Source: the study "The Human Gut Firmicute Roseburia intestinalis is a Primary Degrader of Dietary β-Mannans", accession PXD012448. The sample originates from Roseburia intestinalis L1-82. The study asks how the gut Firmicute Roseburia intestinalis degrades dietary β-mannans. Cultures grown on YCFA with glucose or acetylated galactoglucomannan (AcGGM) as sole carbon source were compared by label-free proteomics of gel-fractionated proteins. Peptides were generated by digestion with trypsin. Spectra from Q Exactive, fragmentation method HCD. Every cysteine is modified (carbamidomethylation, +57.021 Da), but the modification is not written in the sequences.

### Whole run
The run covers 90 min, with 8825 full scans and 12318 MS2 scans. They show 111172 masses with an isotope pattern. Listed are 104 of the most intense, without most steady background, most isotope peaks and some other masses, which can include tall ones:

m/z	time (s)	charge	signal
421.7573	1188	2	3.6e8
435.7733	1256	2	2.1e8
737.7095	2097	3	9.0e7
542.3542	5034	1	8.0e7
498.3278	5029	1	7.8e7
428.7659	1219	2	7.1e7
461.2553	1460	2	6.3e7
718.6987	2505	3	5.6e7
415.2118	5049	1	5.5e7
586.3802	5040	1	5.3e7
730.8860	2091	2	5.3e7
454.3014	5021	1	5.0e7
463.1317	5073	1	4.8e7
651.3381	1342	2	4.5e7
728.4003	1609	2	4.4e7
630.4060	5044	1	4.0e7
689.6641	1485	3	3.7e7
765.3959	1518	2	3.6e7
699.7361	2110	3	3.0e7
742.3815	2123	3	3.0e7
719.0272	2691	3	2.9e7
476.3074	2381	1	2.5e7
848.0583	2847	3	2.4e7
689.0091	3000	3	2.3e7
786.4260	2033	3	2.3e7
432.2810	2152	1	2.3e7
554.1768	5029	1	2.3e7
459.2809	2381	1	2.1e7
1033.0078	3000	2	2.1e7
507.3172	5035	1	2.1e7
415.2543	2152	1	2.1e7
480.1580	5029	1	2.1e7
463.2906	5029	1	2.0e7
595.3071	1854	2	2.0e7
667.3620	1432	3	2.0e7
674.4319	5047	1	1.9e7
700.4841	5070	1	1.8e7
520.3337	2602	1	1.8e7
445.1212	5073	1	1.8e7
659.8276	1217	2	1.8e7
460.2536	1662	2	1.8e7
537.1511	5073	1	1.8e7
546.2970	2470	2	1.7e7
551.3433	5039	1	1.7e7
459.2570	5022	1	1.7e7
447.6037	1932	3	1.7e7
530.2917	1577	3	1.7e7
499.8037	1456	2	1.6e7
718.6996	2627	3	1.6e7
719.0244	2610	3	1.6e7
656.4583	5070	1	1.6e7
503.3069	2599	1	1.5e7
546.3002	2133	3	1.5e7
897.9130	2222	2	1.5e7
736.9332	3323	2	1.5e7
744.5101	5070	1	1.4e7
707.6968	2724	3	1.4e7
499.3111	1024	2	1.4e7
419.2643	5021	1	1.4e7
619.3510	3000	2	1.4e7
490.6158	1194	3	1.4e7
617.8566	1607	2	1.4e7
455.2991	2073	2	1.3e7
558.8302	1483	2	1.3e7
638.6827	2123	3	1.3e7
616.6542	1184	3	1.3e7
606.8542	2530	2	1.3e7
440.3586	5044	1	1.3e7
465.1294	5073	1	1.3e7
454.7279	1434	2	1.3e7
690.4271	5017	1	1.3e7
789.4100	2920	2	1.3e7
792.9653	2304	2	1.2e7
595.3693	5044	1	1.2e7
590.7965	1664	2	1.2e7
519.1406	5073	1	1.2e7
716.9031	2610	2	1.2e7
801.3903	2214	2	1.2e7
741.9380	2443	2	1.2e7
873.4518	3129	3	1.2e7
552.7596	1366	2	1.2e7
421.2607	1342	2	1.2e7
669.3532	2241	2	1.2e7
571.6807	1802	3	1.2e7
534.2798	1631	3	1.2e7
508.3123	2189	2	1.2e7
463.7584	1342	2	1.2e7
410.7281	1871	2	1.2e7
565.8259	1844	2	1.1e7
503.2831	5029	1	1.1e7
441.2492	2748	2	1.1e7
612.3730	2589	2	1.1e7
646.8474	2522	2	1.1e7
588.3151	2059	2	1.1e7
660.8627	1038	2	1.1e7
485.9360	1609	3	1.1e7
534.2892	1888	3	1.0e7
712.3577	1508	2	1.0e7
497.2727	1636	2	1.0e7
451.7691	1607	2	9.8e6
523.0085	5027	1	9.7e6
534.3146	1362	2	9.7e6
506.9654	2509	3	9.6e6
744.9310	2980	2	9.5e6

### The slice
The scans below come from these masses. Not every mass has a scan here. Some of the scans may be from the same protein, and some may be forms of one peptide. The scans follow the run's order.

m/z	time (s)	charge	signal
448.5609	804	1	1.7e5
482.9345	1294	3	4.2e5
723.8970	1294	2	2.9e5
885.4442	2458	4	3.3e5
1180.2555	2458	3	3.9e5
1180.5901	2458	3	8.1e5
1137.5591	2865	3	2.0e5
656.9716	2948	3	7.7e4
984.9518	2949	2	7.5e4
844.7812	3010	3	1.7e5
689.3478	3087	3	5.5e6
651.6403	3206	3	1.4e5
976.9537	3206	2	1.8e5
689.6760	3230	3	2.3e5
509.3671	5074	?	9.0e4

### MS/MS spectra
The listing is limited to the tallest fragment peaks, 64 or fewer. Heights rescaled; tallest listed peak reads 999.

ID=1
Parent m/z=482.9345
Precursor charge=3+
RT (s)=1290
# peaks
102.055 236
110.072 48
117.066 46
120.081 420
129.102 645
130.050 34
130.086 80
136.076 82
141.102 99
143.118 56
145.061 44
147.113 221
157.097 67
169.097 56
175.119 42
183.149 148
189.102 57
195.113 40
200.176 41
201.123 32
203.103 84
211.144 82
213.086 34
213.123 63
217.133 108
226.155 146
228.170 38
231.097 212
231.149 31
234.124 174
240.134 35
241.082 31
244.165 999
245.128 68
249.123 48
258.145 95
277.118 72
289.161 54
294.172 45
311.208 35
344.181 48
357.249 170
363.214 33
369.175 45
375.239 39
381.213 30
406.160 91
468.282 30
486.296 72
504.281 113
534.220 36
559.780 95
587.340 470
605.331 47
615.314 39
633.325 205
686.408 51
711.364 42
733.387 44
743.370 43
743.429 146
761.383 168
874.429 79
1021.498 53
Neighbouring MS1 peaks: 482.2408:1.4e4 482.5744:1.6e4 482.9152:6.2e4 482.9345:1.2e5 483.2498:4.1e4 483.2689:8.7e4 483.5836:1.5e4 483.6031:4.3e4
Peak assignments: 102.055: Imm-E; 120.081: Imm-F; 129.102: y1-H2O; 130.086: y1-NH3; 147.113: y1; 157.097: int(GV); 200.176: a2; 201.123: int(VT); 203.103: int(TE-CO); 211.144: b2-NH3; 213.086: int(TE-H2O); 226.155: y2-H2O; 228.170: b2; 231.097: int(TE); 244.165: y2; 249.123: int(FE-CO); 277.118: int(FE); 294.172: y5++; 344.181: int(TEL); 357.249: y3; 363.214: y7-H2O++; 375.239: b3; 406.160: int(FEE); 468.282: y4-H2O; 486.296: y4; 504.281: b4; 587.340: y5; 605.331: a5; 615.314: b5-H2O; 633.325: b5; 686.408: y6; 733.387: a7; 743.370: b7-H2O; 743.429: y7; 761.383: b7
Putative IDs: {"KVFEEAGVTELPK": "99%"}
Looks chimeric with: SGIAPFYSDKYAK, 3+, precursor 482.92. Ions: 145.061: b2; 258.145: b3; 381.213: y3; 711.364: y6; 874.429: y7; 1021.498: y8

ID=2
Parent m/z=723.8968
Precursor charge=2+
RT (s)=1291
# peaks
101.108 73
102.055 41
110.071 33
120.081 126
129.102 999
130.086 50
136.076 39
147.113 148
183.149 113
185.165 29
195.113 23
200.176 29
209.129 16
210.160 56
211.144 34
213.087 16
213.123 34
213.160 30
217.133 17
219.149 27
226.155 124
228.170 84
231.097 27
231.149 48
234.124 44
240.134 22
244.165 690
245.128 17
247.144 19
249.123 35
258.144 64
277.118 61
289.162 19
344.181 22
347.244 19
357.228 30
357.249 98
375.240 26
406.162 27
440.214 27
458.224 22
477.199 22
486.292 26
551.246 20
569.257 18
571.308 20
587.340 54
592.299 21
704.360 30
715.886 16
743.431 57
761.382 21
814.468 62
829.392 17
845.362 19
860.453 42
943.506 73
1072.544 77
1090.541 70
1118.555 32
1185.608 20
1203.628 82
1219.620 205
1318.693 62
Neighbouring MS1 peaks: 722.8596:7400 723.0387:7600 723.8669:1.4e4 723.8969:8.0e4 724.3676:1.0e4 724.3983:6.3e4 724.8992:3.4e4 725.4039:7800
Same neutral mass as scan 1, at another charge and at about the same time. Shared peaks include that scan's b3, b7, y1, y2, y3, y4, y5 and y7.
Peak assignments: 101.108: a1; 102.055: Imm-E; 120.081: Imm-F; 129.102: y1-H2O; 130.086: y1-NH3; 147.113: y1; 200.176: a2; 210.160: b2-H2O; 211.144: b2-NH3; 213.087: int(TE-H2O); 219.149: int(VF-CO); 226.155: y2-H2O; 228.170: b2; 231.097: int(TE); 240.134: int(GVT-H2O); 244.165: y2; 247.144: int(VF); 249.123: int(FE-CO); 258.144: int(GVT); 277.118: int(FE); 344.181: int(TEL); 347.244: a3; 357.228: b3-H2O; 357.249: y3; 375.240: b3; 406.162: int(FEE); 477.199: int(FEEA); 486.292: y4; 587.340: y5; 704.360: b6; 743.431: y7; 761.382: b7; 814.468: y8; 860.453: b8; 943.506: y9; 1072.544: y10; 1090.541: b10; 1185.608: b11-H2O; 1203.628: b11; 1219.620: y11; 1318.693: y12
Putative IDs: {"KVFEEAGVTELPK": "99%"}

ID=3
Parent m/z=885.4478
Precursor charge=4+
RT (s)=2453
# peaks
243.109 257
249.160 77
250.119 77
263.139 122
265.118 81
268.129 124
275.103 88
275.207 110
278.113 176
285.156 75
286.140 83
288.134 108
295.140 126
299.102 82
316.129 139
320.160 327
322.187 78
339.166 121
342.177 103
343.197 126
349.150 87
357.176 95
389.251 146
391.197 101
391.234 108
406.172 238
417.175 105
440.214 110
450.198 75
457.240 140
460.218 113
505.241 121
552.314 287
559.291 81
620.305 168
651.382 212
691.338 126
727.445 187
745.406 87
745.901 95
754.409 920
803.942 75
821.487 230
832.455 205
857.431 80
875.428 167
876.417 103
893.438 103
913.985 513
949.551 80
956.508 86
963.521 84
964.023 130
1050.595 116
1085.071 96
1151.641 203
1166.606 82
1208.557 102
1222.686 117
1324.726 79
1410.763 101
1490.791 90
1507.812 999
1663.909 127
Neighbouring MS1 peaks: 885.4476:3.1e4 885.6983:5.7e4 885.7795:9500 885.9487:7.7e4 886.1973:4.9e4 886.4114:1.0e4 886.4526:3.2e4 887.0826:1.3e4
Peak assignments: 243.109: int(GGQ); 250.119: int(NY-CO); 263.139: int(VY); 268.129: int(PST-H2O); 275.207: y2; 278.113: int(NY); 285.156: int(GQV); 286.140: int(PST); 288.134: int(TW); 316.129: int(WE); 320.160: int(VYG); 342.177: int(GGQV); 343.197: b3; 349.150: int(NYA); 357.176: int(PSTA); 389.251: y3; 391.197: int(INY); 406.172: int(YGGQ); 417.175: int(TWE); 440.214: b4-NH3; 450.198: int(NYAT); 457.240: b4; 460.218: int(ATTW); 552.314: y4; 620.305: b5; 651.382: y5; 691.338: b6; 745.406: y14-H2O++; 745.901: y14-NH3++; 754.409: y14++; 803.942: y15++; 821.487: y7; 832.455: y16++; 875.428: b8-H2O; 876.417: b8-NH3; 893.438: b8; 913.985: y17++; 949.551: y8; 963.521: y18++; 964.023: y18++ isotope; 1050.595: y9; 1151.641: y10; 1208.557: b10; 1222.686: y11; 1410.763: y13; 1490.791: y14-NH3; 1507.812: y14; 1663.909: y16
Putative IDs: {"TQINYATTWEYGGQVYGVPSTATTQGIVYNKK": "99%"}

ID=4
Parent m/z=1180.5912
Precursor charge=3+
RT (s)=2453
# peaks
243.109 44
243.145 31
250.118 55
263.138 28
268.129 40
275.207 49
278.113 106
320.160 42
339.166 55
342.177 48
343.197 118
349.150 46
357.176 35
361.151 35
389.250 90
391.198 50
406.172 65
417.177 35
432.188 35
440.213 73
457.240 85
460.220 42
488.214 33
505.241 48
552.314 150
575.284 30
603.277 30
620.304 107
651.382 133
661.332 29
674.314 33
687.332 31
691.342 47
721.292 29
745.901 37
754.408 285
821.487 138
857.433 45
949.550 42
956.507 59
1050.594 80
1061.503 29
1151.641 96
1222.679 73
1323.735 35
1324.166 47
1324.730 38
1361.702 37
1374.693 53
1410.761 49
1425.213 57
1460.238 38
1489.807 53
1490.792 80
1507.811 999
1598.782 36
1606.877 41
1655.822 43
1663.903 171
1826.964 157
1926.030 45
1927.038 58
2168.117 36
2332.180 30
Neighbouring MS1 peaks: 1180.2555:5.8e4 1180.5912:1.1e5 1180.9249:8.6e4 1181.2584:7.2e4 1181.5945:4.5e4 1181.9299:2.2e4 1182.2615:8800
Peak assignments: 243.109: int(GGQ); 243.145: int(NK); 250.118: int(NY-CO); 263.138: int(VY); 275.207: y2; 278.113: int(NY); 320.160: int(VYG); 342.177: int(GGQV); 343.197: b3; 349.150: int(NYA); 357.176: int(PSTA); 389.250: y3; 391.198: int(INY); 406.172: int(YGGQ); 417.177: int(TWE); 440.213: b4-NH3; 457.240: b4; 460.220: int(ATTW); 552.314: y4; 603.277: b5-NH3; 620.304: b5; 651.382: y5; 674.314: b6-NH3; 691.342: b6; 745.901: y14-NH3++; 754.408: y14++; 821.487: y7; 949.550: y8; 1050.594: y9; 1061.503: b9-H2O; 1151.641: y10; 1222.679: y11; 1323.735: y12; 1324.730: y12 isotope; 1410.761: y13; 1460.238: y27++; 1489.807: y14-H2O; 1490.792: y14-NH3; 1507.811: y14; 1598.782: y29++; 1606.877: y15; 1663.903: y16; 1826.964: y17; 1926.030: y18; 1927.038: y18 isotope; 2168.117: y21
Putative IDs: {"TQINYATTWEYGGQVYGVPSTATTQGIVYNKK selected as M+1": "55%", "TQINYATTWEYGGQ[Deamidated]VYGVPSTATTQGIVYNKK": "45%"}
A deamidated peptide is hard to tell from a heavier isotope of the unmodified one.

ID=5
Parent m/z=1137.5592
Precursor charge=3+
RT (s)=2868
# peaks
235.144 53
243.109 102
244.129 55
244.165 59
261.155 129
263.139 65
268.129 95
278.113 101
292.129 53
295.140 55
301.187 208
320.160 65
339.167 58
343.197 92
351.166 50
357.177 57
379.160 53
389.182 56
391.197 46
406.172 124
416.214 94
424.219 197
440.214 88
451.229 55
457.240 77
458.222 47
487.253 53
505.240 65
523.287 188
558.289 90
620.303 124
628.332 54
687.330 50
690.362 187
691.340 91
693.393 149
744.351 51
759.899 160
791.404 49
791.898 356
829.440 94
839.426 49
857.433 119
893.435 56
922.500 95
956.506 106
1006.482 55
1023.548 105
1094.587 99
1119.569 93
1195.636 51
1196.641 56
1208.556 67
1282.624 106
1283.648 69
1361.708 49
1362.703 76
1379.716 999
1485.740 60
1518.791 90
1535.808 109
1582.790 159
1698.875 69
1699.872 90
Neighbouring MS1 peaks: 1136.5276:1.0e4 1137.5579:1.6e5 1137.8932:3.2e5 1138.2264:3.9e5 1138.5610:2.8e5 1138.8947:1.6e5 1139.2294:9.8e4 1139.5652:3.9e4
Compared with scan 3, the neutral mass is about 128.11 Da lighter. Shared peaks include that scan's b3, b4, b5, b6, b8 and b10. Shifted by that mass: scan 3's y4 to 424.219 (y3 here), y5 to 523.287 (y4 here), y7 to 693.393 (y6 here), y9 to 922.500 (y8 here), y10 to 1023.548 (y9 here).
Peak assignments: 235.144: int(VY-CO); 243.109: int(GGQ); 244.129: y2-NH3; 261.155: y2; 263.139: int(VY); 278.113: int(NY); 320.160: int(VYG); 343.197: b3; 357.177: int(PSTA); 389.182: int(TTW); 391.197: int(INY); 406.172: int(YGGQ); 424.219: y3; 440.214: b4-NH3; 457.240: b4; 458.222: int(PSTAT); 523.287: y4; 620.303: b5; 690.362: y13++; 691.340: b6; 693.393: y6; 759.899: y15-NH3++; 893.435: b8; 922.500: y8; 1023.548: y9; 1094.587: y10; 1195.636: y11; 1196.641: y11 isotope; 1208.556: b10; 1361.708: y13-H2O; 1362.703: y13-H2O isotope; 1379.716: y13; 1518.791: y15-NH3; 1535.808: y15; 1698.875: y16; 1699.872: y16 isotope
Putative IDs: {"TQINYATTWEYGGQVYGVPSTATTQGIVYNK": "99%"}

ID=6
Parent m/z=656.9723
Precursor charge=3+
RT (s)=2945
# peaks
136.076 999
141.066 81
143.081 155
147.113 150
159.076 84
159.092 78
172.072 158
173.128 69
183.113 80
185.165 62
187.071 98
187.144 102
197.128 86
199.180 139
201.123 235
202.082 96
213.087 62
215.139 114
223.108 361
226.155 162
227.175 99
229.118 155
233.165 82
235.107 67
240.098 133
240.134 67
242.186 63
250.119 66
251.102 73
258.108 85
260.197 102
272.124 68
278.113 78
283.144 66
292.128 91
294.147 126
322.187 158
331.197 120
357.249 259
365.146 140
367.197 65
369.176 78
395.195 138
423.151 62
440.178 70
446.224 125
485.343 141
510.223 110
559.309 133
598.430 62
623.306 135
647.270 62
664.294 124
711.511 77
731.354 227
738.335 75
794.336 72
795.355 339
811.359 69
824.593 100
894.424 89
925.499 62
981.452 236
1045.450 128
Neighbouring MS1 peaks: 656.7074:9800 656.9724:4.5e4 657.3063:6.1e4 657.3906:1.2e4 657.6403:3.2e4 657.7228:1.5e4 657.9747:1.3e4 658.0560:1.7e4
Peak assignments: 136.076: Imm-Y; 147.113: y1; 159.076: a2; 187.071: b2; 294.147: y2; 331.197: y3-CH4SO; 365.146: int(SNY); 369.176: b4-H2O; 395.195: y3; 423.151: int(SYGD); 446.224: y4-CH4SO; 510.223: y4; 559.309: y5-CH4SO; 623.306: y5; 647.270: b6-NH3; 664.294: b6; 731.354: y7-CH4SO; 738.335: y6; 794.336: b7-NH3; 795.355: y7; 811.359: b7; 894.424: y8-CH4SO; 981.452: y9-CH4SO; 1045.450: y9
Putative IDs: {"ADLSNYFISYGDLDTM[Oxidation]K": "99%"}

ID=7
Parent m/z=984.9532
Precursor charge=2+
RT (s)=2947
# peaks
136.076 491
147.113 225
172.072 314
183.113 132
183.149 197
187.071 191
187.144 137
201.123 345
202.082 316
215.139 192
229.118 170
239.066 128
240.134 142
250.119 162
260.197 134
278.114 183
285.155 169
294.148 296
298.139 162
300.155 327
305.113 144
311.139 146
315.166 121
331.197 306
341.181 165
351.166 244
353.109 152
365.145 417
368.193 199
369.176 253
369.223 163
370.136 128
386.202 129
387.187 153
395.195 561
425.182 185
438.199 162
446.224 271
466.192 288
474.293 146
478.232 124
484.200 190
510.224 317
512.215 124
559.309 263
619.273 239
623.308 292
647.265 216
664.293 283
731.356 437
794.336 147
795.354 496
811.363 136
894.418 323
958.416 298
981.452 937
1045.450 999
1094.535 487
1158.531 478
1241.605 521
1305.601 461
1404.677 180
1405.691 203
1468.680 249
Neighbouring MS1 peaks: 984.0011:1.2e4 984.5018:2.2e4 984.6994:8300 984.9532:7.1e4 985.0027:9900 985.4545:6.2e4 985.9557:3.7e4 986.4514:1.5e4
The same neutral mass as scan 6, in a different charge state and at about the same time. The peaks in common include scan 6's b7, y1, y2, y3, y4, y5, y7 and y9.
Peak assignments: 136.076: Imm-Y; 147.113: y1; 183.113: int(LS-H2O); 187.071: b2; 201.123: int(LS); 202.082: int(SN); 229.118: int(DL); 250.119: int(NY-CO); 278.114: int(NY); 294.148: y2; 300.155: b3; 311.139: int(YF); 315.166: int(LSN); 331.197: y3-CH4SO; 365.145: int(SNY); 369.176: b4-H2O; 387.187: b4; 395.195: y3; 425.182: int(NYF); 446.224: y4-CH4SO; 478.232: int(LSNY); 484.200: b5-NH3; 510.224: y4; 512.215: int(SNYF); 559.309: y5-CH4SO; 623.308: y5; 647.265: b6-NH3; 664.293: b6; 731.356: y7-CH4SO; 794.336: b7-NH3; 795.354: y7; 811.363: b7; 894.418: y8-CH4SO; 958.416: y8; 981.452: y9-CH4SO; 1045.450: y9; 1094.535: y10-CH4SO; 1158.531: y10; 1241.605: y11-CH4SO; 1305.601: y11
Putative IDs: {"ADLSNYFISYGDLDTM[Oxidation]K": "99%"}

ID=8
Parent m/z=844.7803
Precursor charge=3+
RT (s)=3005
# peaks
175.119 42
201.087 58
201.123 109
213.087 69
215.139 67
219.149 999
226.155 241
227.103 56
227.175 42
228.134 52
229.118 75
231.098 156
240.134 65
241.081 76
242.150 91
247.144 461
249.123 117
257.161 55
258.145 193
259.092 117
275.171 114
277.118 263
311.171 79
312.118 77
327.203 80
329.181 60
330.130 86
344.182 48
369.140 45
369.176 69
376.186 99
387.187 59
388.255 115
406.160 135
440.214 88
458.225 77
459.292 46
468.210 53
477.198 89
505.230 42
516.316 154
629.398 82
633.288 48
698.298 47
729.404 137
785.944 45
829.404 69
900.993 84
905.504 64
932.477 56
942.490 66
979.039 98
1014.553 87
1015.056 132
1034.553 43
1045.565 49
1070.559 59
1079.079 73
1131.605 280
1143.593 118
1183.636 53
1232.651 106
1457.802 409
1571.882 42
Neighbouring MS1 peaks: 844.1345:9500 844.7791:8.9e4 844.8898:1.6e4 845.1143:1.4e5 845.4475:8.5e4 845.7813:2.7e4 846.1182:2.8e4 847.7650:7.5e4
Peak assignments: 201.087: int(EA); 201.123: int(VT); 213.087: int(TE-H2O); 219.149: a2; 226.155: int(PK); 227.103: int(PE); 228.134: int(AGV); 231.098: int(TE); 241.081: int(EE-H2O); 242.150: int(LQ); 247.144: b2; 249.123: int(FE-CO); 257.161: y2-H2O; 258.145: y2-NH3; 259.092: int(EE); 275.171: y2; 277.118: int(FE); 312.118: int(EEA-H2O); 327.203: int(PKT); 329.181: int(AGVT); 330.130: int(EEA); 344.182: int(TEL); 376.186: b3; 387.187: int(GVTE); 388.255: y3; 406.160: int(FEE); 459.292: y4; 477.198: int(FEEA); 505.230: b4; 516.316: y5; 629.398: y6; 633.288: b6; 729.404: y13++; 785.944: y14++; 900.993: y16++; 905.504: y8; 979.039: y18++; 1014.553: y19++; 1015.056: y19++ isotope; 1034.553: y9; 1070.559: y20-NH3++; 1079.079: y20++; 1131.605: y10; 1143.593: y21++; 1232.651: y11; 1457.802: y13
Putative IDs: {"VFEEAGVTELPKTPEEFIGALQK": "99%"}

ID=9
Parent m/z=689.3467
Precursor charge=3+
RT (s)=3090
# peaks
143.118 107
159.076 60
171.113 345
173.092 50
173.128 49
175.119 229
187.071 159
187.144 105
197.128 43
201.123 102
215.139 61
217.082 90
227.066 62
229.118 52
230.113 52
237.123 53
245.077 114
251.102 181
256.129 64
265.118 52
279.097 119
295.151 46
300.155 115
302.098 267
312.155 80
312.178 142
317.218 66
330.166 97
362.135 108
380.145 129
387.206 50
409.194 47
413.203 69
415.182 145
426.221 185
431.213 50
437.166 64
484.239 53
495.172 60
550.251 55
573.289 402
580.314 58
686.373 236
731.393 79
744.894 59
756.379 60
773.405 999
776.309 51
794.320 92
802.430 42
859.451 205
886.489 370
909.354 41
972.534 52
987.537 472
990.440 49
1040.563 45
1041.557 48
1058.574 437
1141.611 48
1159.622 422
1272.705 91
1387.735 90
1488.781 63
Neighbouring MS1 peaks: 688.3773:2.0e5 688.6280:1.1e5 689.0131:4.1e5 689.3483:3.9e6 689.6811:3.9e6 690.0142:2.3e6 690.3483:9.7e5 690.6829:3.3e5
Peak assignments: 143.118: a2; 159.076: int(GE-CO); 171.113: b2; 173.092: int(TA); 173.128: int(IS-CO); 175.119: y1; 187.071: int(GE); 187.144: int(LT-CO); 197.128: int(LT-H2O); 201.123: int(IS); 215.139: int(LT); 217.082: int(TD); 227.066: int(ED-H2O); 229.118: int(DL); 237.123: int(YT-CO); 245.077: int(ED); 251.102: int(DY-CO); 265.118: int(YT); 279.097: int(DY); 295.151: y2-NH3; 300.155: b3; 302.098: int(GED); 312.155: int(TDL-H2O); 312.178: y2; 330.166: int(TDL); 362.135: int(DYT-H2O); 380.145: int(DYT); 387.206: y6++; 409.194: y3-NH3; 415.182: b4; 426.221: y3; 431.213: int(TDLT); 495.172: int(DYTD); 573.289: y4; 580.314: y10++; 686.373: y5; 744.894: y13++; 756.379: y6-NH3; 773.405: y6; 776.309: b7-H2O; 794.320: b7; 886.489: y7; 987.537: y8; 990.440: b9-H2O; 1040.563: y9-H2O; 1058.574: y9; 1141.611: y10-H2O; 1159.622: y10; 1272.705: y11; 1387.735: y12; 1488.781: y13
Putative IDs: {"LGEDYTDLTATISLFNHR": "99%"}
Looks chimeric with: TQSAFSDDGLAIGAGLEDLGK, 3+, precursor 689.01. Ions: 230.113: b2; 317.218: y3; 731.393: y7; 802.430: y8; 859.451: y9; 909.354: b9; 972.534: y10

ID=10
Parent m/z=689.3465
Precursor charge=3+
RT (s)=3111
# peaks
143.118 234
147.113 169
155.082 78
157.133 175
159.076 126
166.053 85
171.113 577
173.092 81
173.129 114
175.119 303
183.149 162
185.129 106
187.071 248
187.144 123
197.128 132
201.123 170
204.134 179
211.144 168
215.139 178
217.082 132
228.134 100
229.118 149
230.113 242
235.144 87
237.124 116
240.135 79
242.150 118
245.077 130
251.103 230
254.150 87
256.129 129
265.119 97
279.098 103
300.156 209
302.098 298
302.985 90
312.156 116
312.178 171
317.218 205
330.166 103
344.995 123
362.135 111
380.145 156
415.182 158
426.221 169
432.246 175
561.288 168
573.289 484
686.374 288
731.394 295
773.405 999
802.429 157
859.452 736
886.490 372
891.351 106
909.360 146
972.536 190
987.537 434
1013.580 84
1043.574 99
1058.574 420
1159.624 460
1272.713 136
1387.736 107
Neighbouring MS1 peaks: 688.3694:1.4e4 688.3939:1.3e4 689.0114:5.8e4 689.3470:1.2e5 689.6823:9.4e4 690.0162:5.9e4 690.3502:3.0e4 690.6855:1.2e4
The same precursor as scan 9 and at about the same time. The peaks in common include scan 9's y5, y6, y7, y8, y9, y10, y11 and y12.
Peak assignments: 143.118: a2; 155.082: int(TA-H2O); 159.076: int(GE-CO); 171.113: b2; 173.092: int(TA); 173.129: int(IS-CO); 175.119: y1; 187.071: int(GE); 187.144: int(LT-CO); 197.128: int(LT-H2O); 201.123: int(IS); 215.139: int(LT); 217.082: int(TD); 229.118: int(DL); 237.124: int(YT-CO); 245.077: int(ED); 251.103: int(DY-CO); 265.119: int(YT); 279.098: int(DY); 300.156: b3; 302.098: int(GED); 312.156: int(TDL-H2O); 312.178: y2; 330.166: int(TDL); 362.135: int(DYT-H2O); 380.145: int(DYT); 415.182: b4; 426.221: y3; 573.289: y4; 686.374: y5; 773.405: y6; 886.490: y7; 987.537: y8; 1058.574: y9; 1159.624: y10; 1272.713: y11; 1387.736: y12
Putative IDs: {"LGEDYTDLTATISLFNHR": "99%"}

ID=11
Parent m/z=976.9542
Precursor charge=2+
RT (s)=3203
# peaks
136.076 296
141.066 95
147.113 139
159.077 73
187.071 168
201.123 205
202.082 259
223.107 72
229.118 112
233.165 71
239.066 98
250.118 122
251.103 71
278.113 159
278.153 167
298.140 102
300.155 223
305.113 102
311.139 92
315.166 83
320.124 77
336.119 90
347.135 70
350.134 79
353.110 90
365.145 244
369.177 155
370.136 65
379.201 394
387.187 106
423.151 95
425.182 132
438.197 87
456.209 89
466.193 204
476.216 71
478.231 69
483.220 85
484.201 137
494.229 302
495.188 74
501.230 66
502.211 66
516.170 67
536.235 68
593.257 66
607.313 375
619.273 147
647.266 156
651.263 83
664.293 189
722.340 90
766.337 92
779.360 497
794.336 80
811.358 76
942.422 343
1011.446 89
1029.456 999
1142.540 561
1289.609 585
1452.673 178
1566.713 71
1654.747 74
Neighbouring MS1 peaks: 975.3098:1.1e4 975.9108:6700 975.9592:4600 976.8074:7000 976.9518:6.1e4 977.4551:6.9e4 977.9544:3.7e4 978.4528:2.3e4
Against scan 7, the neutral mass is about 16.00 Da lighter. The peaks in common include that scan's b2, b3, b4, b6, b7 and y1. Shifted by that mass: that scan's y2 to 278.153, y3 to 379.201, y4 to 494.229, y5 to 607.313, y7 to 779.360.
Peak assignments: 136.076: Imm-Y; 147.113: y1; 159.077: a2; 187.071: b2; 201.123: int(LS); 202.082: int(SN); 223.107: int(SY-CO); 229.118: int(DL); 250.118: int(NY-CO); 251.103: int(SY); 278.113: int(NY); 278.153: y2; 300.155: b3; 311.139: int(YF); 315.166: int(LSN); 336.119: int(YGD); 347.135: int(SNY-H2O); 365.145: int(SNY); 369.177: b4-H2O; 379.201: y3; 387.187: b4; 423.151: int(SYGD); 425.182: int(NYF); 476.216: y4-H2O; 478.231: int(LSNY); 483.220: b5-H2O; 484.201: b5-NH3; 494.229: y4; 501.230: b5; 607.313: y5; 647.266: b6-NH3; 664.293: b6; 722.340: y6; 779.360: y7; 794.336: b7-NH3; 811.358: b7; 942.422: y8; 1011.446: y9-H2O; 1029.456: y9; 1142.540: y10; 1289.609: y11; 1452.673: y12; 1566.713: y13
Putative IDs: {"ADLSNYFISYGDLDTMK": "99%"}

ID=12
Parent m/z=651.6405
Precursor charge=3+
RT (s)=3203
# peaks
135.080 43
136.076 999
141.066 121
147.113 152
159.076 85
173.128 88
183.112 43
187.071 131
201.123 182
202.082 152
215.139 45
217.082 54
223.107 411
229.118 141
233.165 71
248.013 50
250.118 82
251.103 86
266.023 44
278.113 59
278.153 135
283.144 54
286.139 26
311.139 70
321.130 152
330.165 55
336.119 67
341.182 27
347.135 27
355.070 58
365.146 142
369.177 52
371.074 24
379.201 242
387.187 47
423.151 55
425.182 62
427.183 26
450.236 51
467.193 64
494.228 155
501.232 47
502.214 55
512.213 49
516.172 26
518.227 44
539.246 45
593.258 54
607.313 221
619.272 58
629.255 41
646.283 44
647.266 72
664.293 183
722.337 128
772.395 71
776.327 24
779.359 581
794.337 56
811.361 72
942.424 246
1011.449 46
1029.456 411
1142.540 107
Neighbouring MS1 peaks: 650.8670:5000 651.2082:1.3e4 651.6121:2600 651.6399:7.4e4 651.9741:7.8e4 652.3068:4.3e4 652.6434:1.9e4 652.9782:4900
Same neutral mass as scan 11, at another charge and at about the same time. Shared peaks include scan 11's y3, y4, y5, y6, y7, y8, y9 and y10.
Peak assignments: 136.076: Imm-Y; 147.113: y1; 159.076: a2; 173.128: int(LS-CO); 183.112: int(LS-H2O); 187.071: b2; 201.123: int(LS); 202.082: int(SN); 217.082: int(DT); 223.107: int(SY-CO); 229.118: int(DL); 250.118: int(NY-CO); 251.103: int(SY); 278.113: int(NY); 278.153: y2; 283.144: int(YF-CO); 286.139: int(GDL); 311.139: int(YF); 330.165: int(LDT); 336.119: int(YGD); 347.135: int(SNY-H2O); 365.146: int(SNY); 369.177: b4-H2O; 379.201: y3; 387.187: b4; 423.151: int(SYGD); 425.182: int(NYF); 494.228: y4; 501.232: b5; 512.213: int(SNYF); 607.313: y5; 646.283: b6-H2O; 647.266: b6-NH3; 664.293: b6; 722.337: y6; 779.359: y7; 794.337: b7-NH3; 811.361: b7; 942.424: y8; 1011.449: y9-H2O; 1029.456: y9; 1142.540: y10
Putative IDs: {"ADLSNYFISYGDLDTMK": "99%"}

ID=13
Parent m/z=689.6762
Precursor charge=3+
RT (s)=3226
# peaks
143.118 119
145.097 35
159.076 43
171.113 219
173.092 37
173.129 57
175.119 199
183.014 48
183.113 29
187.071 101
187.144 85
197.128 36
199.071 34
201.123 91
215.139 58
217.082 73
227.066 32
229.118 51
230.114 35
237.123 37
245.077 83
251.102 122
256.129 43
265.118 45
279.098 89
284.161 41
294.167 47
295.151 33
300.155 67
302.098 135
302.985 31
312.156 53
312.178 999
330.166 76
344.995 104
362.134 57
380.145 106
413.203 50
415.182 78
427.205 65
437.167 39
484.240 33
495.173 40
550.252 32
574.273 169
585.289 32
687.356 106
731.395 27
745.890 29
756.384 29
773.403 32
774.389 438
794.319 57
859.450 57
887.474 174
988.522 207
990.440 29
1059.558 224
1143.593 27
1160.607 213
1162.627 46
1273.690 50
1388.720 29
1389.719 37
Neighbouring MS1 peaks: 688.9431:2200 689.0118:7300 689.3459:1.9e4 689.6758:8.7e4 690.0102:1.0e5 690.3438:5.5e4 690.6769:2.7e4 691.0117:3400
Compared with scan 9, this peptide measures about 0.99 Da heavier. Recurring here: that scan's b2, b3, b4, b7, y1 and y2. Shifted by that mass: that scan's y3 to 427.205, y4 to 574.273, y5 to 687.356, y6 to 774.389, y7 to 887.474.
Peak assignments: 143.118: a2; 145.097: int(TA-CO); 159.076: int(GE-CO); 171.113: b2; 173.092: int(TA); 173.129: int(IS-CO); 175.119: y1; 183.113: int(IS-H2O); 187.071: int(GE); 187.144: int(LT-CO); 197.128: int(LT-H2O); 199.071: int(TD-H2O); 201.123: int(IS); 215.139: int(LT); 217.082: int(TD); 227.066: int(ED-H2O); 229.118: int(DL); 237.123: int(YT-CO); 245.077: int(ED); 251.102: int(DY-CO); 265.118: int(YT); 279.098: int(DY); 294.167: y2-H2O; 295.151: y2-NH3; 300.155: b3; 302.098: int(GED); 312.156: int(TDL-H2O); 312.178: y2; 330.166: int(TDL); 362.134: int(DYT-H2O); 380.145: int(DYT); 415.182: b4; 427.205: y3; 495.173: int(DYTD); 574.273: y4; 687.356: y5; 756.384: y6-H2O; 774.389: y6; 794.319: b7; 887.474: y7; 988.522: y8; 990.440: b9-H2O; 1059.558: y9; 1160.607: y10; 1273.690: y11; 1388.720: y12; 1389.719: y12 isotope
Putative IDs: {"LGEDYTDLTATISLFN[Deamidated]HR": "99%"}

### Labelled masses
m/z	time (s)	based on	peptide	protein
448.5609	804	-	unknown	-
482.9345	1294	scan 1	KVFEEAGVTELPK	msmE
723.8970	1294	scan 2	KVFEEAGVTELPK	msmE
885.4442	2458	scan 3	TQINYATTWEYGGQVYGVPSTATTQGIVYNKK	msmE
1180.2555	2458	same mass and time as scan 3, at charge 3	TQINYATTWEYGGQVYGVPSTATTQGIVYNKK	msmE
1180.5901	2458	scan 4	TQINYATTWEYGGQVYGVPSTATTQGIVYNKK selected as M+1 (uncertain)	msmE
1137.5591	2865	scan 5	TQINYATTWEYGGQVYGVPSTATTQGIVYNK	msmE
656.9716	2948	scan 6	ADLSNYFISYGDLDTM[Oxidation]K	msmE
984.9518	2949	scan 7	ADLSNYFISYGDLDTM[Oxidation]K	msmE
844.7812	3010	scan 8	VFEEAGVTELPKTPEEFIGALQK	msmE
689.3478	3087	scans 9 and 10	LGEDYTDLTATISLFNHR	msmE
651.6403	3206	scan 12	ADLSNYFISYGDLDTMK	msmE
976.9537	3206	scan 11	ADLSNYFISYGDLDTMK	msmE
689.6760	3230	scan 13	LGEDYTDLTATISLFN[Deamidated]HR	msmE
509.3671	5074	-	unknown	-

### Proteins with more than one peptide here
- Scans 1, 2, 3, 4, 5, 6, 7, 8, 9, 10, 11, 12 and 13: 6 peptides of ABC transporter, solute-binding protein (msmE, C7G6G6). These scans cover residues 75-92 and 154-225 of its 489 residues.